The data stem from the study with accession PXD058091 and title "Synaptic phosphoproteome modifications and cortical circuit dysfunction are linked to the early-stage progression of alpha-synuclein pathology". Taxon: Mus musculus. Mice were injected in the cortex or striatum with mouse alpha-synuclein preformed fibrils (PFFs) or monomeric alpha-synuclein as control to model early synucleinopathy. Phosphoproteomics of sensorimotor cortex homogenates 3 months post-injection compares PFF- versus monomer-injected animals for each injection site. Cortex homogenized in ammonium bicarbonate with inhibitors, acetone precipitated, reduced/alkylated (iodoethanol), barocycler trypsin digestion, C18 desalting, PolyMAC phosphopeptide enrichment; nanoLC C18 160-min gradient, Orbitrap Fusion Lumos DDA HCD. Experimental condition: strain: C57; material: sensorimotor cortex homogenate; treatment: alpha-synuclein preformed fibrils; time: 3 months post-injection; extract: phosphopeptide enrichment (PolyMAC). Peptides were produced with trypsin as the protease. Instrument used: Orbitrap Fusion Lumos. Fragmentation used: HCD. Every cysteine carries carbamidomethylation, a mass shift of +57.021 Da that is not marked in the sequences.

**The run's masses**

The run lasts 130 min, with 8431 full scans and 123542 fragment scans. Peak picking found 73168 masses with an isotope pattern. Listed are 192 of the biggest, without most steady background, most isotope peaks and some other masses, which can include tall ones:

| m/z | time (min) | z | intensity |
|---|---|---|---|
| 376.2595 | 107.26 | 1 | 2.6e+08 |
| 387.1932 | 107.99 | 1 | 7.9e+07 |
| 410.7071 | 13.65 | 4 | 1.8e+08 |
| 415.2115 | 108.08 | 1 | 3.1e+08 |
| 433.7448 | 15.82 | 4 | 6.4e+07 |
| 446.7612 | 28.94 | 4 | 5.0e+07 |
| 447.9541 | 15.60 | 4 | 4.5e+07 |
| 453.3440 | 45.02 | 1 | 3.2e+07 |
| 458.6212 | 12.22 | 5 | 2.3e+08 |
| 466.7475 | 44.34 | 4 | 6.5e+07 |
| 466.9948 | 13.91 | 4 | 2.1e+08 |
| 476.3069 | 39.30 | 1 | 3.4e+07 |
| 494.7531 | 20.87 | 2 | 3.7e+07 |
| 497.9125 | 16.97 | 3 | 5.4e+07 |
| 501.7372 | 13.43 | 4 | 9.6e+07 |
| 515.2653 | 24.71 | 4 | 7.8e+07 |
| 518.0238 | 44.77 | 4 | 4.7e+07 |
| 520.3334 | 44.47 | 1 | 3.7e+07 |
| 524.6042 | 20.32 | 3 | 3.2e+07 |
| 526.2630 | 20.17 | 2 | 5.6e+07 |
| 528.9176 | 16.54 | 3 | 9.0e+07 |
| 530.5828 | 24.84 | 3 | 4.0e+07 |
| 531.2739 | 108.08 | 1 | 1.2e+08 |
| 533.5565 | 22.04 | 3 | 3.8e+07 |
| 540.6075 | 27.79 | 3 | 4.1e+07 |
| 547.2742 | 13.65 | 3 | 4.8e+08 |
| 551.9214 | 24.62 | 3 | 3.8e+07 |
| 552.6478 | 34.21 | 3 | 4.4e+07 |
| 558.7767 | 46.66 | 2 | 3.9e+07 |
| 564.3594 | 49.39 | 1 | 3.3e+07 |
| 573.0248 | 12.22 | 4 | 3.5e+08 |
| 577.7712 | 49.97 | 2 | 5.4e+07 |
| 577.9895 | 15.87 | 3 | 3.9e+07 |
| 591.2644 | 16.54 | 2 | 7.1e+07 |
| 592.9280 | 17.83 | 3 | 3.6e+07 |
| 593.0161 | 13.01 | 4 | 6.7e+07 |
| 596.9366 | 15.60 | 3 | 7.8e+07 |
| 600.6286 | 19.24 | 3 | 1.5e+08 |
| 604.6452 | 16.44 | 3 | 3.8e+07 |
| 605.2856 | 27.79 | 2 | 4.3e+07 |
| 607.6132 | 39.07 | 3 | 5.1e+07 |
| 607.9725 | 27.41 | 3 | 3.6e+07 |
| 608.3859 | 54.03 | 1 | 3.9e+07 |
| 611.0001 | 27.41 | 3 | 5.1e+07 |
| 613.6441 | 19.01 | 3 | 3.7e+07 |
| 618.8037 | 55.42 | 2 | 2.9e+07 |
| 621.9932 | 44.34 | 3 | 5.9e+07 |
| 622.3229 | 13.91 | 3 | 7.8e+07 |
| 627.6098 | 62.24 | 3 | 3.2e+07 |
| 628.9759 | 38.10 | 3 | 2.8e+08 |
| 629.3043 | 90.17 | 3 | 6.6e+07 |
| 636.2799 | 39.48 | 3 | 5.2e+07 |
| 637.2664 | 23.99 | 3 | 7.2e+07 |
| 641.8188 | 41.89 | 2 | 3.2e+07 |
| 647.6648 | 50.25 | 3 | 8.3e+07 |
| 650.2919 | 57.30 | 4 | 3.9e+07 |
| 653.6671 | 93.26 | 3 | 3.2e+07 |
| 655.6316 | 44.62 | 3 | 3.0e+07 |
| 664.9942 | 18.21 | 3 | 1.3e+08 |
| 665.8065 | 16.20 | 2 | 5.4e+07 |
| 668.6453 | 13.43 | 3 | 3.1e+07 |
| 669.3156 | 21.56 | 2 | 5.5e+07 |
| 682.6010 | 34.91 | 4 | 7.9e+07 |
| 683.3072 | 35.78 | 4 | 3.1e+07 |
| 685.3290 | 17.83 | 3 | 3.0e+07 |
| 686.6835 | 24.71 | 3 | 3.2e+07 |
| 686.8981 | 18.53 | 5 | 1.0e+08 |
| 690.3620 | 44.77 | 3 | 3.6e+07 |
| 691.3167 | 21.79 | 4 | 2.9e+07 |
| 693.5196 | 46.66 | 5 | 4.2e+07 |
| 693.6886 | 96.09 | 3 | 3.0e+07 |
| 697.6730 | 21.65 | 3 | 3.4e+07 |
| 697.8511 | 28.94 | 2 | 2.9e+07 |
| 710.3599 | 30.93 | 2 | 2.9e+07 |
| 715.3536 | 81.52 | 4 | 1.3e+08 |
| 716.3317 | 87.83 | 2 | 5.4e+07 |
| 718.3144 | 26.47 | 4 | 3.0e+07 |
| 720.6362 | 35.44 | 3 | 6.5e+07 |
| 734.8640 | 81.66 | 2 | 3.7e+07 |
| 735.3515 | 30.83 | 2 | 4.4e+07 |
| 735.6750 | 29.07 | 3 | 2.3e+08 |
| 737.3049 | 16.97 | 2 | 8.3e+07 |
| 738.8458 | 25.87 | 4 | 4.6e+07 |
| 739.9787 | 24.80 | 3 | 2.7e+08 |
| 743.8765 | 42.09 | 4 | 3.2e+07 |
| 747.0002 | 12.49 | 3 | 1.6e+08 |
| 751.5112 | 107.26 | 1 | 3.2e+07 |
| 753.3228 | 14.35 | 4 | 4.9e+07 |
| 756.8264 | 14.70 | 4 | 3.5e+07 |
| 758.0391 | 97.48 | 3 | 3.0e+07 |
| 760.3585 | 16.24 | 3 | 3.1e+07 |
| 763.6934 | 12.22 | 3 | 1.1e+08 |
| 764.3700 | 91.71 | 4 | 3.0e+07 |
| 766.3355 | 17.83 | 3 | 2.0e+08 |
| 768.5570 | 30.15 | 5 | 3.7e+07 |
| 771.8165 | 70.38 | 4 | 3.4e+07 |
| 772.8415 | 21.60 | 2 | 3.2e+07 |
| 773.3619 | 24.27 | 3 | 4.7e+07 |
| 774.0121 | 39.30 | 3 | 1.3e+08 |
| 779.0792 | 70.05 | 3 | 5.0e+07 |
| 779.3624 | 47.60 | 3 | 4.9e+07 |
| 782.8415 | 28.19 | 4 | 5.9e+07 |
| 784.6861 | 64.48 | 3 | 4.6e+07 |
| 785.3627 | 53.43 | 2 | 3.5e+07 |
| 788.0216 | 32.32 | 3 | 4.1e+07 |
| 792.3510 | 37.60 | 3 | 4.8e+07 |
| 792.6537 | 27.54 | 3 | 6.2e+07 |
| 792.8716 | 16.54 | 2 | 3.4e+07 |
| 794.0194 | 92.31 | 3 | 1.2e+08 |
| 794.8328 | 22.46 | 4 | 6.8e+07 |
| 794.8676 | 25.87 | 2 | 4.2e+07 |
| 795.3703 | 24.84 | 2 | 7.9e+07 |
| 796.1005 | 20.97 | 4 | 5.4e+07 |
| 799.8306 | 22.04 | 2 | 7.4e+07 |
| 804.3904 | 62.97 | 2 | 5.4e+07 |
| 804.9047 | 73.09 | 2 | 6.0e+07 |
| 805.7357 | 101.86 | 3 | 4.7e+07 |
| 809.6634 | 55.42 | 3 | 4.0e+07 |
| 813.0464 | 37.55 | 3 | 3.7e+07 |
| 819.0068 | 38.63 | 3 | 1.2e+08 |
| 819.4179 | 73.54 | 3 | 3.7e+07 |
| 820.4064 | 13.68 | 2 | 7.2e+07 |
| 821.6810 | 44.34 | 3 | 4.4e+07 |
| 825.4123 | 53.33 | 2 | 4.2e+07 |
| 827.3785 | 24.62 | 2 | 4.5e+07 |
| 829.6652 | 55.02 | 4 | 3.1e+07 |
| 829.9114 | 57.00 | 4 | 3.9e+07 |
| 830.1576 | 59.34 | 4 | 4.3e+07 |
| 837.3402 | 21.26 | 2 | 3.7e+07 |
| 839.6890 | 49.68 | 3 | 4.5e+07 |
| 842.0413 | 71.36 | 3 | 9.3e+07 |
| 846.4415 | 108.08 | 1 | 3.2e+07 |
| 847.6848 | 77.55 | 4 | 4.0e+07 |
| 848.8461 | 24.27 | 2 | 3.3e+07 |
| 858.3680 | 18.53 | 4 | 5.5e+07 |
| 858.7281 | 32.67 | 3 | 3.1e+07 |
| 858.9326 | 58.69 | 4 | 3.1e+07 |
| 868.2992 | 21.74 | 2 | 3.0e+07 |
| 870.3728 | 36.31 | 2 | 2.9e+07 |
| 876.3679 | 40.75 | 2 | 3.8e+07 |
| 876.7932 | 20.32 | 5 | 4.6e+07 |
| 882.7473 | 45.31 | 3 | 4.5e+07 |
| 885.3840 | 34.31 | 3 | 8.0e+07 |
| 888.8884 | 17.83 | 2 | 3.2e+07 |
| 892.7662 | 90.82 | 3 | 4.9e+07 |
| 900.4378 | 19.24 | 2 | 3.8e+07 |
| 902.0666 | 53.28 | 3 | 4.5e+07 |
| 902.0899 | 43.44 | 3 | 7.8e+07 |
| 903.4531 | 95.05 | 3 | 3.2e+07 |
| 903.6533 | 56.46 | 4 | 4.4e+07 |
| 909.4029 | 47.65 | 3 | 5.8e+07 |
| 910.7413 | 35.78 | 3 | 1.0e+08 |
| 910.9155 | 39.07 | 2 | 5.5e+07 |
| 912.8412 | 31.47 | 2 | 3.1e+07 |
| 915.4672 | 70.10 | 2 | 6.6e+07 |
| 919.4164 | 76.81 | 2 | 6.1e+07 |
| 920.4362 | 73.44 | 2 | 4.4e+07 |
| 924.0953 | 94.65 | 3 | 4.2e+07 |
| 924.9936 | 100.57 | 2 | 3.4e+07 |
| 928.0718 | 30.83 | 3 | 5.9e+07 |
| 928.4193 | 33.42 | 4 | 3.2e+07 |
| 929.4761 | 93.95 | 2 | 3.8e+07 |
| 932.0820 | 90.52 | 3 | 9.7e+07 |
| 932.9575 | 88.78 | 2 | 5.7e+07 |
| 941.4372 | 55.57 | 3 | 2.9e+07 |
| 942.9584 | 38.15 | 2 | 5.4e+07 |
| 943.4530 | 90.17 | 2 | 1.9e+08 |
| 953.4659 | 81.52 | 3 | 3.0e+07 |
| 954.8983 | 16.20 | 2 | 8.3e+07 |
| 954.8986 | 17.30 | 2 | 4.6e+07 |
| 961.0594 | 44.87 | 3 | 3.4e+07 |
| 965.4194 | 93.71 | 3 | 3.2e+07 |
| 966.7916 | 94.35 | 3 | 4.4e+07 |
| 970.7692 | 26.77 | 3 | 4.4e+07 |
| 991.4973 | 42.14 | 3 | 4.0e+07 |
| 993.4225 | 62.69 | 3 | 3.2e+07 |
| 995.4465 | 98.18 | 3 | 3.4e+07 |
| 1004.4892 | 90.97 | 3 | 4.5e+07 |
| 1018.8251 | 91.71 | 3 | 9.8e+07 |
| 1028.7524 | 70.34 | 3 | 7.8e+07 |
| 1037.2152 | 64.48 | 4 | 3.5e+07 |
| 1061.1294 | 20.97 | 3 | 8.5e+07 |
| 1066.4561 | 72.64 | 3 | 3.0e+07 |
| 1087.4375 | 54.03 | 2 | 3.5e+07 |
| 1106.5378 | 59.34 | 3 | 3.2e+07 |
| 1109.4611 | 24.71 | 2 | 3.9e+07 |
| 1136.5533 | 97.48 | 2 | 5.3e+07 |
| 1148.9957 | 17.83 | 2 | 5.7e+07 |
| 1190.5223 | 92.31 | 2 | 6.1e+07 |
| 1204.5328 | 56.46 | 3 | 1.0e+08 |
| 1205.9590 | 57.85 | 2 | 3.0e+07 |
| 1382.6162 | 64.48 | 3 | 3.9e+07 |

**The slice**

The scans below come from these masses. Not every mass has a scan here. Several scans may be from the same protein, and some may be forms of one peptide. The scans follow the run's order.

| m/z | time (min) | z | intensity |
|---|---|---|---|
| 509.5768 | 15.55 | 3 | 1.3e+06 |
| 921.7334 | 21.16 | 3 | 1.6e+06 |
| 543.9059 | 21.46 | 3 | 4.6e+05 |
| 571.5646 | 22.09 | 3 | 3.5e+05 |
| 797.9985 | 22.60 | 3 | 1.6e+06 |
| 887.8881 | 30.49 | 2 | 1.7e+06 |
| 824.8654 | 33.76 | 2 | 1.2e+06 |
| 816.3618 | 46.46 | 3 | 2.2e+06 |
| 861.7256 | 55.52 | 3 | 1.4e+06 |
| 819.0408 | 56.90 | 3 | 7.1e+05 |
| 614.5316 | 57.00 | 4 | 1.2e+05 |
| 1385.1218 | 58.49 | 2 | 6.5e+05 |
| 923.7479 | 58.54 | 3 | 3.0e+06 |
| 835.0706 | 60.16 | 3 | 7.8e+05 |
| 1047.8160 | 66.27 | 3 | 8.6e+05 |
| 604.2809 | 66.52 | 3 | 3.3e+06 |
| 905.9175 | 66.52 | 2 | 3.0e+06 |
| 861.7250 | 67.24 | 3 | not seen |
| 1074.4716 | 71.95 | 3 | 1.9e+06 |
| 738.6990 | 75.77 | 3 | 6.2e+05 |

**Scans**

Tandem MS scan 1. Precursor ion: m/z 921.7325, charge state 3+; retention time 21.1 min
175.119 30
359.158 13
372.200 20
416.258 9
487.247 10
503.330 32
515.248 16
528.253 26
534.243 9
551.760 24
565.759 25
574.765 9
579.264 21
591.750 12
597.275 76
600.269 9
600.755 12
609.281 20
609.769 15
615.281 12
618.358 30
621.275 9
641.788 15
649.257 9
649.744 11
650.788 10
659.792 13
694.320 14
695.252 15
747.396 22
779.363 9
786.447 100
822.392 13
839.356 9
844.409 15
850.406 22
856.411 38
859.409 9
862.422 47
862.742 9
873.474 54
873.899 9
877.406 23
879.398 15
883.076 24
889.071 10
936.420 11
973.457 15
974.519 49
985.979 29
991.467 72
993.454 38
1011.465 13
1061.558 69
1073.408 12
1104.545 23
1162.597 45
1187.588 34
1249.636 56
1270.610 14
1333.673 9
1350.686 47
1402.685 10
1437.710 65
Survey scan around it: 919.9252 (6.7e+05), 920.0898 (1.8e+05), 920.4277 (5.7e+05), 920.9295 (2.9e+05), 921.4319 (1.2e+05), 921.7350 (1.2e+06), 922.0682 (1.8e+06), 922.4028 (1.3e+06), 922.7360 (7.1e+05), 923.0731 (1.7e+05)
Labelled peaks: 175.119 is y1, 372.200 is b4, 416.258 is y3, 528.253 is b6-H3PO4, 618.358 is y5, 695.252 is b7-H3PO4, 779.363 is y15-NH3++, 786.447 is y7, 873.474 is y8, 889.071 is precursor-H3PO4+++, 974.519 is y9, 985.979 is y21++, 1061.558 is y10, 1073.408 is b23++, 1162.597 is y11, 1249.636 is y12, 1333.673 is y13-NH3, 1350.686 is y13, 1437.710 is y14
Interpretation: GASRS[Phospho]SS[Phospho]PGAGGGHSTSTSTSPATTLQR (confidence 45%) or GASRSS[Phospho]S[Phospho]PGAGGGHSTSTSTSPATTLQR (confidence 30%) or GAS[Phospho]RSSS[Phospho]PGAGGGHSTSTSTSPATTLQR (confidence 10%) or GASRSSS[Phospho]PGAGGGHS[Phospho]TSTSTSPATTLQR (confidence 5%)
Positional isomers that this scan does not fully resolve.
Protein: IQ motif and SEC7 domain-containing protein 2 (Iqsec2, Q5DU25)

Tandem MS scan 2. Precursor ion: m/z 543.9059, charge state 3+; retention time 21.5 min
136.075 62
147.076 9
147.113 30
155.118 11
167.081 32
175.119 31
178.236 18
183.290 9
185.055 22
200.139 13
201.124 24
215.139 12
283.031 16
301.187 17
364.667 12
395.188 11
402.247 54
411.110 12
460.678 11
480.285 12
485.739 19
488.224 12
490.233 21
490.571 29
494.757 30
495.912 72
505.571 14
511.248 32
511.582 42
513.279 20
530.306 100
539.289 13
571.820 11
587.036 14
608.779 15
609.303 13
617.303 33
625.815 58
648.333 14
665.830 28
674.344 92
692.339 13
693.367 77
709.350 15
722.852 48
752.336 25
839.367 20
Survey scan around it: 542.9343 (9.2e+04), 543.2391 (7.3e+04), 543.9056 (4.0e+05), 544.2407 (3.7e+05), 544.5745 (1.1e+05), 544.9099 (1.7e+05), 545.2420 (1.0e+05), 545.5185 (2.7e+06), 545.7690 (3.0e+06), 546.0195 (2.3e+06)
Labelled peaks: 136.075 is immonium Y, 175.119 is y1, 185.055 is b2-H3PO4, 283.031 is b2, 402.247 is y3, 511.248 is precursor-H3PO4+++, 511.582 is precursor-H3PO4+++ M+1, 513.279 is y4-NH3, 530.306 is y4, 617.303 is y10-NH3++, 625.815 is y10++, 665.830 is y11-NH3++, 674.344 is y11++, 693.367 is y5, 839.367 is b8-H3PO4
Interpretation: DS[Phospho]PGRESQYQNLR (confidence 99%)
Protein: IQ motif and SEC7 domain-containing protein 2 (Iqsec2, Q5DU25)

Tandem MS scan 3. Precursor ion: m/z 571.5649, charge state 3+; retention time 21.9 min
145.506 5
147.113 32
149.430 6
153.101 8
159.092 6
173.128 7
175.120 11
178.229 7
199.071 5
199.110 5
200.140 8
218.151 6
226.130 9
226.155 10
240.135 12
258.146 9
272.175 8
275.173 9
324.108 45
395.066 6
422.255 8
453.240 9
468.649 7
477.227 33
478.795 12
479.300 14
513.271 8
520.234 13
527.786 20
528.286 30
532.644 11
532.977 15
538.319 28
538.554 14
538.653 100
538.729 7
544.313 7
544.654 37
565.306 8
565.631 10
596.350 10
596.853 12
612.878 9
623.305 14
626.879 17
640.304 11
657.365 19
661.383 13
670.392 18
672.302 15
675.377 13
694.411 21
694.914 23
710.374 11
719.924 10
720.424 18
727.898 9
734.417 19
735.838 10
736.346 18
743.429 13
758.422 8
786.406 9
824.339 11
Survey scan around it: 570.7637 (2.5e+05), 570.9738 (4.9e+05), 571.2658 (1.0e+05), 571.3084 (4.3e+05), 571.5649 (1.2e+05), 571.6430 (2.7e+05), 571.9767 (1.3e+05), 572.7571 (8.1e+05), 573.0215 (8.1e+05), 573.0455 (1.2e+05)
Labelled peaks: -
Interpretation: no reliable match

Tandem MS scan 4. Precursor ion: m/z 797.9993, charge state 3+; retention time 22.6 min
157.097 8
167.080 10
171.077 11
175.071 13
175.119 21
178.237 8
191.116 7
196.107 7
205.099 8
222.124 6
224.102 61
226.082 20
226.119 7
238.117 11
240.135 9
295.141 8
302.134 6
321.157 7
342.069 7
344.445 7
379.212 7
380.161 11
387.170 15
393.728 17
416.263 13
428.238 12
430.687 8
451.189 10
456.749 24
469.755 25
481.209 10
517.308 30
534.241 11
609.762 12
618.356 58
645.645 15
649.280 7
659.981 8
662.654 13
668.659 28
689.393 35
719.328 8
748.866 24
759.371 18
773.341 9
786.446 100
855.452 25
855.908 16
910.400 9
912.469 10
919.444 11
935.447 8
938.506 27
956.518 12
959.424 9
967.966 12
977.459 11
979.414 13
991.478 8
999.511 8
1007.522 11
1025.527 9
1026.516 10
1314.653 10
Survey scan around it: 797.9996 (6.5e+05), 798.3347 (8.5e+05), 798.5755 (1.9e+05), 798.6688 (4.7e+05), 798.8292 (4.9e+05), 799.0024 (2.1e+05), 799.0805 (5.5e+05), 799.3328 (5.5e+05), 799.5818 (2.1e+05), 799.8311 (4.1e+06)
Labelled peaks: 175.071 is b2, 175.119 is y1, 226.119 is internal-PGA, 342.069 is b3, 393.728 is y7++, 416.263 is y3, 428.238 is y8-H3PO4++, 517.308 is y4, 618.356 is y5, 689.393 is y6, 786.446 is y7, 956.518 is y9-H3PO4
Interpretation: SSS[Phospho]PGAGGGHSTSTSTS[Phospho]PATTLQR (confidence 45%) or SSSPGAGGGHSTS[Phospho]TSTS[Phospho]PATTLQR (confidence 10%) or SSSPGAGGGHSTSTS[Phospho]TS[Phospho]PATTLQR (confidence 10%) or SSSPGAGGGHS[Phospho]TSTSTS[Phospho]PATTLQR (confidence 5%)
Positional isomers that this scan does not fully resolve.
Protein: IQ motif and SEC7 domain-containing protein 2 (Iqsec2, Q5DU25), if the peptide is right

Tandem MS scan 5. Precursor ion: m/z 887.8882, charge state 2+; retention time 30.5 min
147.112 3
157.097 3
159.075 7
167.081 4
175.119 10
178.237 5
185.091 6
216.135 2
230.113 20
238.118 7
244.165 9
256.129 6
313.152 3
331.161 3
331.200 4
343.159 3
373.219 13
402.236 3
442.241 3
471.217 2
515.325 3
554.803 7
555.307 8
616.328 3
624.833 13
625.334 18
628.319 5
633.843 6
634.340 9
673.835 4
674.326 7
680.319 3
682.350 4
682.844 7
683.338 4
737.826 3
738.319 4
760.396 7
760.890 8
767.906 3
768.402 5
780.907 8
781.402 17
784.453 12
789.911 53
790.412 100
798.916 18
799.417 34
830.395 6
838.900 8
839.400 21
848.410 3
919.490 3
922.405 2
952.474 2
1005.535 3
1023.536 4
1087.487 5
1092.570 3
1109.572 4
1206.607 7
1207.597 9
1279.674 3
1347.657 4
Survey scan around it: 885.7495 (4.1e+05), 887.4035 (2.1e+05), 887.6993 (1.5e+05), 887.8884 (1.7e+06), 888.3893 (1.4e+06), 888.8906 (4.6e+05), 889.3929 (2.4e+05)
Labelled peaks: 147.112 is y1, 159.075 is b2, 230.113 is b3, 244.165 is y2, 331.200 is y3, 402.236 is y4, 515.325 is y5, 737.826 is y14++, 784.453 is y8, 838.900 is precursor-H3PO4++
Interpretation: SAAAPS[Phospho]ASST[Phospho]PTAIASPK (confidence 25%) or SAAAPSAS[Phospho]ST[Phospho]PTAIASPK (confidence 20%) or SAAAPS[Phospho]ASS[Phospho]TPTAIASPK (confidence 15%) or SAAAPSASS[Phospho]T[Phospho]PTAIASPK (confidence 10%)
Positional isomers that this scan does not fully resolve.
Protein: Gamma-aminobutyric acid receptor subunit alpha-3 (Gabra3, P26049), if the peptide is right

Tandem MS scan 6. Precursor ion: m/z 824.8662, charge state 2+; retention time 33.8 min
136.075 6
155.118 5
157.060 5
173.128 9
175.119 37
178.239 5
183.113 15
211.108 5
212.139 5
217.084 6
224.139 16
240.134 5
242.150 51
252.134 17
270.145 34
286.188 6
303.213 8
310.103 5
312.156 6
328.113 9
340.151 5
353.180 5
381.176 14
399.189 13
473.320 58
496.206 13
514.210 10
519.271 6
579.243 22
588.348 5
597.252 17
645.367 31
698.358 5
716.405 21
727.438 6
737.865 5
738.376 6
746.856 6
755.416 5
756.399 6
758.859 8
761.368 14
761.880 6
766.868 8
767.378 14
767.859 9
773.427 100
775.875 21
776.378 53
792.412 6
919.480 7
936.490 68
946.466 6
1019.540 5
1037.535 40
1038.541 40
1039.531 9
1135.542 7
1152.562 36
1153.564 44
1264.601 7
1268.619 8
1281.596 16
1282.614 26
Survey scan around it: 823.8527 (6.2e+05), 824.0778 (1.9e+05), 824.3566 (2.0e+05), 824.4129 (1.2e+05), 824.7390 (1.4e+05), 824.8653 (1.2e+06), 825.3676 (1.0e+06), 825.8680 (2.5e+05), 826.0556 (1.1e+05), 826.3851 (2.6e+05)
Labelled peaks: 136.075 is immonium Y, 157.060 is b2-H3PO4, 175.119 is y1, 217.084 is internal-DT, 270.145 is b3-H3PO4, 286.188 is y2-NH3, 303.213 is y2, 399.189 is b4-H3PO4, 473.320 is y4, 514.210 is b5-H3PO4, 519.271 is y10++, 588.348 is y5, 645.367 is y6, 716.405 is y7, 755.416 is y8-H2O, 756.399 is y8-NH3, 773.427 is y8, 775.875 is precursor-H3PO4++, 936.490 is y9, 1037.535 is y10, 1038.541 is y10 M+1, 1135.542 is y11-NH3, 1152.562 is y11, 1153.564 is y11 M+1, 1281.596 is y12
Interpretation: SS[Phospho]LEDTYGAGDGLKR (confidence 70%) or S[Phospho]SLEDTYGAGDGLKR (confidence 30%)
Positional isomers that this scan does not fully resolve.
Protein: IQ motif and SEC7 domain-containing protein 2 (Iqsec2, Q5DU25)

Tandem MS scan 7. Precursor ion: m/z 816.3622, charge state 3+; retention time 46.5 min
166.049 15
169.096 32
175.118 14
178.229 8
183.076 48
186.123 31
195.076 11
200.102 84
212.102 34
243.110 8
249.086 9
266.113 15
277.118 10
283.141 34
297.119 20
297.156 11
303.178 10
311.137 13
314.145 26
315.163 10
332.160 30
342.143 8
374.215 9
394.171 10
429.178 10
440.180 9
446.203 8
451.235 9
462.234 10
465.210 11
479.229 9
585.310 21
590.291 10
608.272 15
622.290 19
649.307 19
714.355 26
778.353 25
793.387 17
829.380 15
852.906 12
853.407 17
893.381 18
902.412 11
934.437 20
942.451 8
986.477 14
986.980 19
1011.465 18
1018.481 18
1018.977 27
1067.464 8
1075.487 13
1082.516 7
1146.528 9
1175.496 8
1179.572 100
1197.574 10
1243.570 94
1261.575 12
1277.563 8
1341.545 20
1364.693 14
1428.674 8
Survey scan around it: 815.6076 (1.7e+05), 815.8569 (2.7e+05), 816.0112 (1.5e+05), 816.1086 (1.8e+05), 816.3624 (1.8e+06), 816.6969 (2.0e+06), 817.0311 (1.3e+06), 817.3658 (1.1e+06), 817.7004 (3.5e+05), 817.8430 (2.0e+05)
Labelled peaks: 169.096 is internal-PA, 175.118 is y1, 183.076 is b2-NH3, 186.123 is internal-GK, 200.102 is b2, 212.102 is internal-NP, 243.110 is internal-QN, 277.118 is internal-FE, 283.141 is internal-NPA, 297.119 is b3-NH3, 297.156 is internal-EGK-H2O, 303.178 is y3, 311.137 is internal-YF, 314.145 is b3, 315.163 is internal-EGK, 332.160 is internal-PAY, 374.215 is y4, 394.171 is b4-NH3, 440.180 is internal-YFE, 446.203 is internal-NPAY, 462.234 is internal-FEGK, 465.210 is b5-NH3, 479.229 is internal-PAYF, 585.310 is y7-CH4SO, 608.272 is internal-PAYFE, 622.290 is y13-H3PO4++, 649.307 is y7, 714.355 is y8-CH4SO, 778.353 is y8, 829.380 is y9-CH4SO, 852.906 is y17-H3PO4++, 853.407 is y17-H3PO4++ M+1, 893.381 is y9, 934.437 is y18-H3PO4++, 1018.481 is y20-H3PO4++, 1018.977 is y20-H3PO4++ M+1, 1067.464 is y20++, 1075.487 is y11-H3PO4, 1146.528 is y12-H3PO4, 1243.570 is y13-H3PO4, 1341.545 is y13, 1428.674 is y15-H3PO4
Interpretation: AQNPAYFEGKPAS[Phospho]LDEGAM[Oxidation]AGAR (confidence 99%)
Protein: IQ motif and SEC7 domain-containing protein 2 (Iqsec2, Q5DU25)

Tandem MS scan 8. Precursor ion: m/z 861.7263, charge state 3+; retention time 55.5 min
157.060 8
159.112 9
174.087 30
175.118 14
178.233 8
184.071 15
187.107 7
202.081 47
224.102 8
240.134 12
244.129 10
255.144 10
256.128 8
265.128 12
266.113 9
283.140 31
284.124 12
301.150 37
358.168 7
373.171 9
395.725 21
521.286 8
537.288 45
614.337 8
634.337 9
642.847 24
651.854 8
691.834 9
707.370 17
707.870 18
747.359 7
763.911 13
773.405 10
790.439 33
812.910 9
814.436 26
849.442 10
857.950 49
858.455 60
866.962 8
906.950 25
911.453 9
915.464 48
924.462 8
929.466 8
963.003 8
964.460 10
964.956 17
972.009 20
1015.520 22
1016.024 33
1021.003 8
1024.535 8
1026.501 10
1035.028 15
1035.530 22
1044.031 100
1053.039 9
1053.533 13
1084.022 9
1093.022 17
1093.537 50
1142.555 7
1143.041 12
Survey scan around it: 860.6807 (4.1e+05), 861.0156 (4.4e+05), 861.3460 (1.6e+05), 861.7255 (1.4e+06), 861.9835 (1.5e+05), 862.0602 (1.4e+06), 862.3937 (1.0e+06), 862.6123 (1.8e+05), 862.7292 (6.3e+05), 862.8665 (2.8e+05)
Labelled peaks: 174.087 is a2, 175.118 is y1, 184.071 is b2-H2O, 202.081 is b2, 244.129 is internal-SVG, 283.140 is b3-H2O, 284.124 is b3-NH3, 301.150 is b3, 358.168 is b4, 373.171 is internal-GSLD, 395.725 is y6++, 537.288 is y4, 691.834 is y12-H3PO4++, 773.405 is y6-NH3, 790.439 is y6, 906.950 is y16-H3PO4++, 964.460 is y17-H3PO4++, 964.956 is y17-H3PO4++ M+1, 1021.003 is y18-H3PO4++, 1093.022 is y20-H3PO4++, 1142.555 is y21-H3PO4++
Interpretation: NSVGSLDSTIEGSVIS[Phospho]S[Phospho]PRPHQR (confidence 45%) or NSVGSLDSTIEGS[Phospho]VISS[Phospho]PRPHQR (confidence 30%) or NSVGSLDS[Phospho]TIEGSVISS[Phospho]PRPHQR (confidence 10%) or NSVGSLDST[Phospho]IEGSVISS[Phospho]PRPHQR (confidence 5%)
Positional isomers that this scan does not fully resolve.
Protein: IQ motif and SEC7 domain-containing protein 2 (Iqsec2, Q5DU25)

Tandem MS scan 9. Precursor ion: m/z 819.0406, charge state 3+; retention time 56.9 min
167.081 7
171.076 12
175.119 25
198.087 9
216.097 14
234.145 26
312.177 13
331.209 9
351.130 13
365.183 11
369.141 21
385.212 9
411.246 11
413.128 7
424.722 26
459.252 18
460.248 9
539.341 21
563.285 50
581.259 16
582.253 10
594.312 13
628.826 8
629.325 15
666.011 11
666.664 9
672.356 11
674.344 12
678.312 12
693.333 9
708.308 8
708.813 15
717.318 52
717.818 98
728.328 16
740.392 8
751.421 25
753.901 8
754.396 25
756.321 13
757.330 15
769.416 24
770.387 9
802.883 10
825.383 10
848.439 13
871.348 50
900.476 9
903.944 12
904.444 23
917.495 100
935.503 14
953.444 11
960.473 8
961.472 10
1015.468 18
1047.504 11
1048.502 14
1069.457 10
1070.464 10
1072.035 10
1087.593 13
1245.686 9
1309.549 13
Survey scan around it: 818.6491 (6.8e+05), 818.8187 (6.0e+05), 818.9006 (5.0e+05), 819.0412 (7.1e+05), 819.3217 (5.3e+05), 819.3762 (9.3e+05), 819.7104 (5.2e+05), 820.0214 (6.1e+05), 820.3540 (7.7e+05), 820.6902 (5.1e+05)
Labelled peaks: 175.119 is y1, 198.087 is b2-H2O, 216.097 is b2, 312.177 is y2, 411.246 is y3, 459.252 is y8-H3PO4++, 539.341 is y4, 751.421 is y6, 753.901 is y15-H3PO4++, 802.883 is y15++, 903.944 is y19-H3PO4++, 904.444 is y19-H3PO4++ M+1, 917.495 is y8-H3PO4, 1015.468 is y8, 1087.593 is y10-H3PO4, 1309.549 is b15-H2O
Interpretation: QSSTFGGADGGFSAGIPS[Phospho]PDKVHR (confidence 90%)
Protein: UV radiation resistance-associated protein (Uvrag, Q8K245)

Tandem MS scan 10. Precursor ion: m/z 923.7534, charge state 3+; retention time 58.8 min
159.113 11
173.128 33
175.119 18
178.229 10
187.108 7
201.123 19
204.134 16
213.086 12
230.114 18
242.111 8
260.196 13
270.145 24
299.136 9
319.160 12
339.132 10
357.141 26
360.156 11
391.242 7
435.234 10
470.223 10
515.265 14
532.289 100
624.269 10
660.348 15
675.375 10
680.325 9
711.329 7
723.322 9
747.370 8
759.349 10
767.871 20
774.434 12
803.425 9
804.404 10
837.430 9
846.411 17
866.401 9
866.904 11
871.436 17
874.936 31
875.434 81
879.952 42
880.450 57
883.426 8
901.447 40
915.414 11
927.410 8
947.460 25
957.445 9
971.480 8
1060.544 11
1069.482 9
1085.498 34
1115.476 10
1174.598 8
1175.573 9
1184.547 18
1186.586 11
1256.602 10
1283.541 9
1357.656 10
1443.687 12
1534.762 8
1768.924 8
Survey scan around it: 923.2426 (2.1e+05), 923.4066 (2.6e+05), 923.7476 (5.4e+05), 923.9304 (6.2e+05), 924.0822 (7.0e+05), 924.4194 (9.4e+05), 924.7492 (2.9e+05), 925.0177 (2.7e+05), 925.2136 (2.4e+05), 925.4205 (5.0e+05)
Labelled peaks: 173.128 is a2, 175.119 is y1, 201.123 is b2, 242.111 is internal-PGS, 270.145 is b3-H2O, 357.141 is internal-PGSD, 435.234 is y3, 470.223 is internal-PGSDL, 515.265 is y4-NH3, 532.289 is y4, 660.348 is y5, 747.370 is y6, 759.349 is b8, 804.404 is y7, 883.426 is y8-H2O, 901.447 is y8, 1085.498 is y10-H3PO4, 1115.476 is b12, 1184.547 is y11-H3PO4, 1443.687 is y14-H3PO4
Interpretation: TVSVEGDAPGSDLSTAVDS[Phospho]PGSQPPYR (confidence 90%)
Protein: a variant or close relative of IQ motif and SEC7 domain-containing protein 2 (Iqsec2, Q5DU25)

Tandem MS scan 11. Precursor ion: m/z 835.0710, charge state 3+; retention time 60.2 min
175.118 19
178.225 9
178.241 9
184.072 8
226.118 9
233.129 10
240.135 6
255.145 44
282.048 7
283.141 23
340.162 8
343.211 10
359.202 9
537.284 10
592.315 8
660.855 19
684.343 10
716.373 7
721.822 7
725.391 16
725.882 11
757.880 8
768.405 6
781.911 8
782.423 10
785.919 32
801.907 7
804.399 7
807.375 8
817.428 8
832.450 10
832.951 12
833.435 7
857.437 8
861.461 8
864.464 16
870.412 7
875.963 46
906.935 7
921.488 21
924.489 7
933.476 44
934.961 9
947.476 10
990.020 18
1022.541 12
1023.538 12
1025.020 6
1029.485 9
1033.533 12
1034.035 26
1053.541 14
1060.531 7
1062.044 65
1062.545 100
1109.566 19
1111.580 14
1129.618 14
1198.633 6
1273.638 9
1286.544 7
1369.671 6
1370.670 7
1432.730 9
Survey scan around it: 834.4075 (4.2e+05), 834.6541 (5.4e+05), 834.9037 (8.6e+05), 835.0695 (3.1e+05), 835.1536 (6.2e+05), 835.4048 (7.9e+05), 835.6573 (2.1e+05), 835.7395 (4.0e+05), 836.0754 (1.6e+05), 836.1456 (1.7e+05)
Labelled peaks: 175.118 is y1, 184.072 is b2-H3PO4, 282.048 is b2, 283.141 is b3-H3PO4, 340.162 is b4-H3PO4, 537.284 is y4, 660.855 is y12++, 716.373 is y13-H2O++, 725.391 is y13++, 781.911 is y14++, 832.450 is y15++, 832.951 is y15++ M+1, 875.963 is y16++, 933.476 is y17++, 934.961 is b19-H3PO4++, 947.476 is y8-NH3, 990.020 is y18++, 1025.020 is y19-NH3++, 1033.533 is y19++, 1034.035 is y19++ M+1, 1053.541 is y20-NH3++, 1062.044 is y20++, 1062.545 is y20++ M+1, 1111.580 is y21++, 1432.730 is y13-NH3
Interpretation: NS[Phospho]VGSLDSTIEGSVISSPRPHQR (confidence 99%)
Protein: IQ motif and SEC7 domain-containing protein 2 (Iqsec2, Q5DU25)

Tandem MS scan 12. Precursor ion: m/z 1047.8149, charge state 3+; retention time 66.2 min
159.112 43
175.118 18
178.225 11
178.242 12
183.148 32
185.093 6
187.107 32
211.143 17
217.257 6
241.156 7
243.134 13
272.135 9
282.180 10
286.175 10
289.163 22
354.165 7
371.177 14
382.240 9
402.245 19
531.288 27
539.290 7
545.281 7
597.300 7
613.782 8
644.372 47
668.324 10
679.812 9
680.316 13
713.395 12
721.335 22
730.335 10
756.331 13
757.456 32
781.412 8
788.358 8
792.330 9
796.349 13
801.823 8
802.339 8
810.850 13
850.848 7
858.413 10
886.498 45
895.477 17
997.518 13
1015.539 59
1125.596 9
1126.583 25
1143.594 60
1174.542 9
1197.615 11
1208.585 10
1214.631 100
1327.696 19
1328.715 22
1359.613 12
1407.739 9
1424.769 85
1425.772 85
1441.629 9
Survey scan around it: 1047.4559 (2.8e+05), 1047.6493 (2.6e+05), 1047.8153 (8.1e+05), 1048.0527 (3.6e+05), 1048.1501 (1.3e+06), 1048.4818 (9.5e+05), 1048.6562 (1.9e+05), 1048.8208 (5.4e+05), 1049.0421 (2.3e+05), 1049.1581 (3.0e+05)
Labelled peaks: 159.112 is a2, 175.118 is y1, 183.148 is internal-PL-CO, 187.107 is b2, 211.143 is internal-PL, 243.134 is internal-EI, 272.135 is y2-NH3, 282.180 is internal-PLA, 286.175 is b3, 289.163 is y2, 371.177 is internal-CPL, 402.245 is y3, 531.288 is y4, 644.372 is y5, 668.324 is internal-PLAQEE, 679.812 is b13-H3PO4++, 680.316 is b13-H3PO4++ M+1, 730.335 is b14-H3PO4++, 757.456 is y6, 886.498 is y7, 1015.539 is y8, 1125.596 is y9-H2O, 1126.583 is y9-NH3, 1143.594 is y9, 1197.615 is y10-NH3, 1214.631 is y10, 1407.739 is y12-NH3, 1424.769 is y12, 1425.772 is y12 M+1
Interpretation: SVVNS[Phospho]PHHSTQSDTCPLAQEEILEINR (confidence 35%) or SVVNSPHHSTQS[Phospho]DTCPLAQEEILEINR (confidence 25%) or SVVNSPHHS[Phospho]TQSDTCPLAQEEILEINR (confidence 20%) or SVVNSPHHST[Phospho]QSDTCPLAQEEILEINR (confidence 10%)
Positional isomers that this scan does not fully resolve.
Protein: Voltage-gated potassium channel KCNC1 (Kcnc1, P15388)

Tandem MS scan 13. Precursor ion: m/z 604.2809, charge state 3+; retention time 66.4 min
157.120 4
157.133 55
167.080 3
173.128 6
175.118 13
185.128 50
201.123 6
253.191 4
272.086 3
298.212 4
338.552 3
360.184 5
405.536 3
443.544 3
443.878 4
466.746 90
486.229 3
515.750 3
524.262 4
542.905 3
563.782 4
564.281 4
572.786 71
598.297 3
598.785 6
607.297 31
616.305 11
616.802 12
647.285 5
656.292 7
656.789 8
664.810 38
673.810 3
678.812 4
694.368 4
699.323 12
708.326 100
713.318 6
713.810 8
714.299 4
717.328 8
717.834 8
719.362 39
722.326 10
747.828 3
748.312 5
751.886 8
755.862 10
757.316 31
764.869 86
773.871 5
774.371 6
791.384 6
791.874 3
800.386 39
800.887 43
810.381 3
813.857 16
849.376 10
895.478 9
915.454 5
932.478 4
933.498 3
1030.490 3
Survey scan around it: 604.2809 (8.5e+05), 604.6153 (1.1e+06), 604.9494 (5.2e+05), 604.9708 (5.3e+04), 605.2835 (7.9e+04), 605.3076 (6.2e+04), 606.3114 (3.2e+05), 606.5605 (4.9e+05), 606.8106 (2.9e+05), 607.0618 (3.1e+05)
Labelled peaks: 157.133 is a2, 173.128 is internal-LS-CO, 175.118 is y1, 185.128 is b2, 201.123 is internal-LS, 298.212 is b3, 360.184 is y6++, 466.746 is y8++, 515.750 is y9-NH3++, 524.262 is y9++, 542.905 is y14+++, 563.782 is y10-H2O++, 564.281 is y10-NH3++, 572.786 is y10++, 607.297 is y11-H3PO4++, 647.285 is y11-H2O++, 656.292 is y11++, 656.789 is y11++ M+1, 664.810 is y12-H3PO4++, 708.326 is y13-H3PO4++, 719.362 is y6, 748.312 is y13-H2O++, 757.316 is y13++, 764.869 is y14-H3PO4++, 800.386 is y15-H3PO4++, 800.887 is y15-H3PO4++ M+1, 813.857 is y14++, 849.376 is y15++, 915.454 is y8-NH3, 932.478 is y8, 1030.490 is y9-NH3
Interpretation: LALSDS[Phospho]PDGRPGGFWR (confidence 99%)
Protein: Voltage-gated potassium channel KCNC1 (Kcnc1, P15388)

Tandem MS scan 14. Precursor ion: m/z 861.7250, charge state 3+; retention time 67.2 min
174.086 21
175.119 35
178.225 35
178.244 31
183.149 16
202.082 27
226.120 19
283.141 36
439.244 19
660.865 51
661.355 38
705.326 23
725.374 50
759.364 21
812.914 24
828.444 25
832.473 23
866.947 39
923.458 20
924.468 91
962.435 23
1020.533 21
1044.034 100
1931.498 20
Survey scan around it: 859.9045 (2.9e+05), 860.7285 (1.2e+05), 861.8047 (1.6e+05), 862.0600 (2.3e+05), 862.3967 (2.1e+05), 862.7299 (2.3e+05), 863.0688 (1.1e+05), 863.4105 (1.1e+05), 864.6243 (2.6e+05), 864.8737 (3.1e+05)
Against scan 11, the neutral mass is about 79.96 Da heavier. Shared peaks include that scan's y1, y12++ and y13++.
Labelled peaks: 174.086 is a2, 175.119 is y1, 202.082 is b2, 283.141 is b3-H2O, 439.244 is y7++, 660.865 is y12++, 725.374 is y13++, 866.947 is y16-H3PO4++, 924.468 is y17-H3PO4++
Interpretation: NSVGS[Phospho]LDS[Phospho]TIEGSVISSPRPHQR (confidence 50%) or NSVGS[Phospho]LDST[Phospho]IEGSVISSPRPHQR (confidence 20%) or NS[Phospho]VGSLDS[Phospho]TIEGSVISSPRPHQR (confidence 10%)
Positional isomers that this scan does not fully resolve.
Protein: IQ motif and SEC7 domain-containing protein 2 (Iqsec2, Q5DU25)

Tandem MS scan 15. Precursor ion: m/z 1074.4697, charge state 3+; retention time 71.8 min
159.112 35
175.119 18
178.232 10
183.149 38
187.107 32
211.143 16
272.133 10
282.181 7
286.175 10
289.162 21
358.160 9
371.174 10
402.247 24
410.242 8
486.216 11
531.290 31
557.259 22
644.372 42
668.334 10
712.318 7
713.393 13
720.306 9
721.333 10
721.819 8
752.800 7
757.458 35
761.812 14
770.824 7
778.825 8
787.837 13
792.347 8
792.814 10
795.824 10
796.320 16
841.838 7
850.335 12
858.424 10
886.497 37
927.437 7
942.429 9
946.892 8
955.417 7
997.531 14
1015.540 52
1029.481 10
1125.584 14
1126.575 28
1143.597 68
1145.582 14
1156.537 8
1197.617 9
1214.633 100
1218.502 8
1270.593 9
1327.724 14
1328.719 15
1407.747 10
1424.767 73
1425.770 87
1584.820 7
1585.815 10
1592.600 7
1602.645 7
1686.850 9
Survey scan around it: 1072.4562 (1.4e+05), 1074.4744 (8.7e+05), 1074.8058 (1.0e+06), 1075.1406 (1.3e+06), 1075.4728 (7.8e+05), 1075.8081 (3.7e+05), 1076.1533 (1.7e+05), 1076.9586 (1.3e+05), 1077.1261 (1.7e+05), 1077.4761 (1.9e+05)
Labelled peaks: 159.112 is a2, 175.119 is y1, 183.149 is internal-PL-CO, 187.107 is b2, 211.143 is internal-PL, 272.133 is y2-NH3, 282.181 is internal-PLA, 286.175 is b3, 289.162 is y2, 371.174 is internal-CPL, 402.247 is y3, 410.242 is internal-PLAQ, 531.290 is y4, 644.372 is y5, 757.458 is y6, 850.335 is b15-H3PO4++, 858.424 is b8, 886.497 is y7, 927.437 is b9-H3PO4, 997.531 is y8-H2O, 1015.540 is y8, 1125.584 is y9-H2O, 1126.575 is y9-NH3, 1143.597 is y9, 1156.537 is b11-H3PO4, 1197.617 is y10-NH3, 1214.633 is y10, 1327.724 is y11, 1328.719 is y11 M+1, 1407.747 is y12-NH3, 1424.767 is y12, 1425.770 is y12 M+1, 1584.820 is y13, 1585.815 is y13 M+1
Interpretation: SVVNSPHHS[Phospho]TQS[Phospho]DTCPLAQEEILEINR (confidence 25%) or SVVNS[Phospho]PHHSTQS[Phospho]DTCPLAQEEILEINR (confidence 25%) or SVVNS[Phospho]PHHST[Phospho]QSDTCPLAQEEILEINR (confidence 10%) or SVVNSPHHS[Phospho]T[Phospho]QSDTCPLAQEEILEINR (confidence 10%)
Positional isomers that this scan does not fully resolve.
Protein: Voltage-gated potassium channel KCNC1 (Kcnc1, P15388), if the peptide is right

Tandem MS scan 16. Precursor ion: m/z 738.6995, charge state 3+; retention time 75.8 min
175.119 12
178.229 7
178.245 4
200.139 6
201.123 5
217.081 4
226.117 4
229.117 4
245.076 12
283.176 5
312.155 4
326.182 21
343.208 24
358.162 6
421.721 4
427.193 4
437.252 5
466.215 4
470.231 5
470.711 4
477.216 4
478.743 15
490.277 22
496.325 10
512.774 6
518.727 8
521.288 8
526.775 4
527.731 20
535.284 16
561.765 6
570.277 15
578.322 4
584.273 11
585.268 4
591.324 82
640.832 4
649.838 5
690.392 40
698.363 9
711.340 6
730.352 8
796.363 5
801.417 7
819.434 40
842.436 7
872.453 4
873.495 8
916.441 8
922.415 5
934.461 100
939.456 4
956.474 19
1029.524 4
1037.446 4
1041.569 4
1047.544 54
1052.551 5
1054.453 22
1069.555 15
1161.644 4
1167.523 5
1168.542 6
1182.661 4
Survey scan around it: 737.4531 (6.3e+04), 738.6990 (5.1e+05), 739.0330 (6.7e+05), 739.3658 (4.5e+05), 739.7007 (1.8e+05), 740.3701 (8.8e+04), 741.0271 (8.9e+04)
Labelled peaks: 175.119 is y1, 201.123 is internal-IS, 217.081 is internal-DE-CO, 229.117 is internal-LD, 245.076 is internal-DE, 326.182 is y3-NH3, 343.208 is y3, 358.162 is internal-LDE, 421.721 is b9-H3PO4++, 427.193 is b8++, 470.711 is b9++, 478.743 is b10-H3PO4++, 490.277 is y4, 496.325 is b5-H3PO4, 518.727 is b10-H2O++, 527.731 is b10++, 535.284 is b11-H3PO4++, 584.273 is b11++, 591.324 is y5, 690.392 is y6, 796.363 is b7, 801.417 is y7-H2O, 819.434 is y7, 842.436 is b9-H3PO4, 934.461 is y8, 956.474 is b10-H3PO4, 1047.544 is y9, 1054.453 is b10, 1069.555 is b11-H3PO4
Interpretation: KKGS[Phospho]ISDGSNILDEVTFPAR (confidence 65%) or KKGSIS[Phospho]DGSNILDEVTFPAR (confidence 30%)
Positional isomers that this scan does not fully resolve.
Protein: Membrane protein MLC1 (Mlc1, Q8VHK5)

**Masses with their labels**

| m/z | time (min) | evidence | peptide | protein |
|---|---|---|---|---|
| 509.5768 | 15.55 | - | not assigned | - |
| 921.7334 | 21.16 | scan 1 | GASRS[Phospho]SS[Phospho]PGAGGGHSTSTSTSPATTLQR (site uncertain) | Iqsec2 |
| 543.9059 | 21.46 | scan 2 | DS[Phospho]PGRESQYQNLR | Iqsec2 |
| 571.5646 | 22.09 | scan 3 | not assigned | - |
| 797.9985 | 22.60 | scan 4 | SSS[Phospho]PGAGGGHSTSTSTS[Phospho]PATTLQR (only a guess) | Iqsec2, if the peptide is right |
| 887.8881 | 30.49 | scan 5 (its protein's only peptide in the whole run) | SAAAPS[Phospho]ASST[Phospho]PTAIASPK (only a guess) | Gabra3, if the peptide is right (rests on one peptide) |
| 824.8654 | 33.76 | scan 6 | SS[Phospho]LEDTYGAGDGLKR (site uncertain) | Iqsec2 |
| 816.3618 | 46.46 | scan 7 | AQNPAYFEGKPAS[Phospho]LDEGAM[Oxidation]AGAR | Iqsec2 |
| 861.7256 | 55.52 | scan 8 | NSVGSLDSTIEGSVIS[Phospho]S[Phospho]PRPHQR (site uncertain) | Iqsec2 |
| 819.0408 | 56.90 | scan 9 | QSSTFGGADGGFSAGIPS[Phospho]PDKVHR | Uvrag |
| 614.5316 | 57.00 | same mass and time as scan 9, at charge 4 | QSSTFGGADGGFSAGIPS[Phospho]PDKVHR | Uvrag |
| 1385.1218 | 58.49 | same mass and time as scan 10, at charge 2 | TVSVEGDAPGSDLSTAVDS[Phospho]PGSQPPYR | a variant or close relative of Iqsec2 |
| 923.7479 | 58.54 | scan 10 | TVSVEGDAPGSDLSTAVDS[Phospho]PGSQPPYR | a variant or close relative of Iqsec2 |
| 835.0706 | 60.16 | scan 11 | NS[Phospho]VGSLDSTIEGSVISSPRPHQR | Iqsec2 |
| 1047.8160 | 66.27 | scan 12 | SVVNS[Phospho]PHHSTQSDTCPLAQEEILEINR (site uncertain) | Kcnc1 |
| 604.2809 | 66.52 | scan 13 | LALSDS[Phospho]PDGRPGGFWR | Kcnc1 |
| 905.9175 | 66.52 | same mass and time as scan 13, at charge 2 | LALSDS[Phospho]PDGRPGGFWR | Kcnc1 |
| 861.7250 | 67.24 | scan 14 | NSVGS[Phospho]LDS[Phospho]TIEGSVISSPRPHQR (site uncertain) | Iqsec2 |
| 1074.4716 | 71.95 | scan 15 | SVVNSPHHS[Phospho]TQS[Phospho]DTCPLAQEEILEINR (only a guess) | Kcnc1, if the peptide is right |
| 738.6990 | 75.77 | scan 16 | KKGS[Phospho]ISDGSNILDEVTFPAR (site uncertain) | Mlc1 |

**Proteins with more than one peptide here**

- Scans 1, 2, 6, 7, 8, 10, 11 and 14: 6 peptides of IQ motif and SEC7 domain-containing protein 2 (Iqsec2, Q5DU25) or of its close relatives. Scan 4 may belong here too.
- Scans 12 and 13: 2 peptides of Voltage-gated potassium channel KCNC1 (Kcnc1, P15388). These scans cover residues 155-170 and 474-500 of its 511 residues. Scan 15 may belong here too.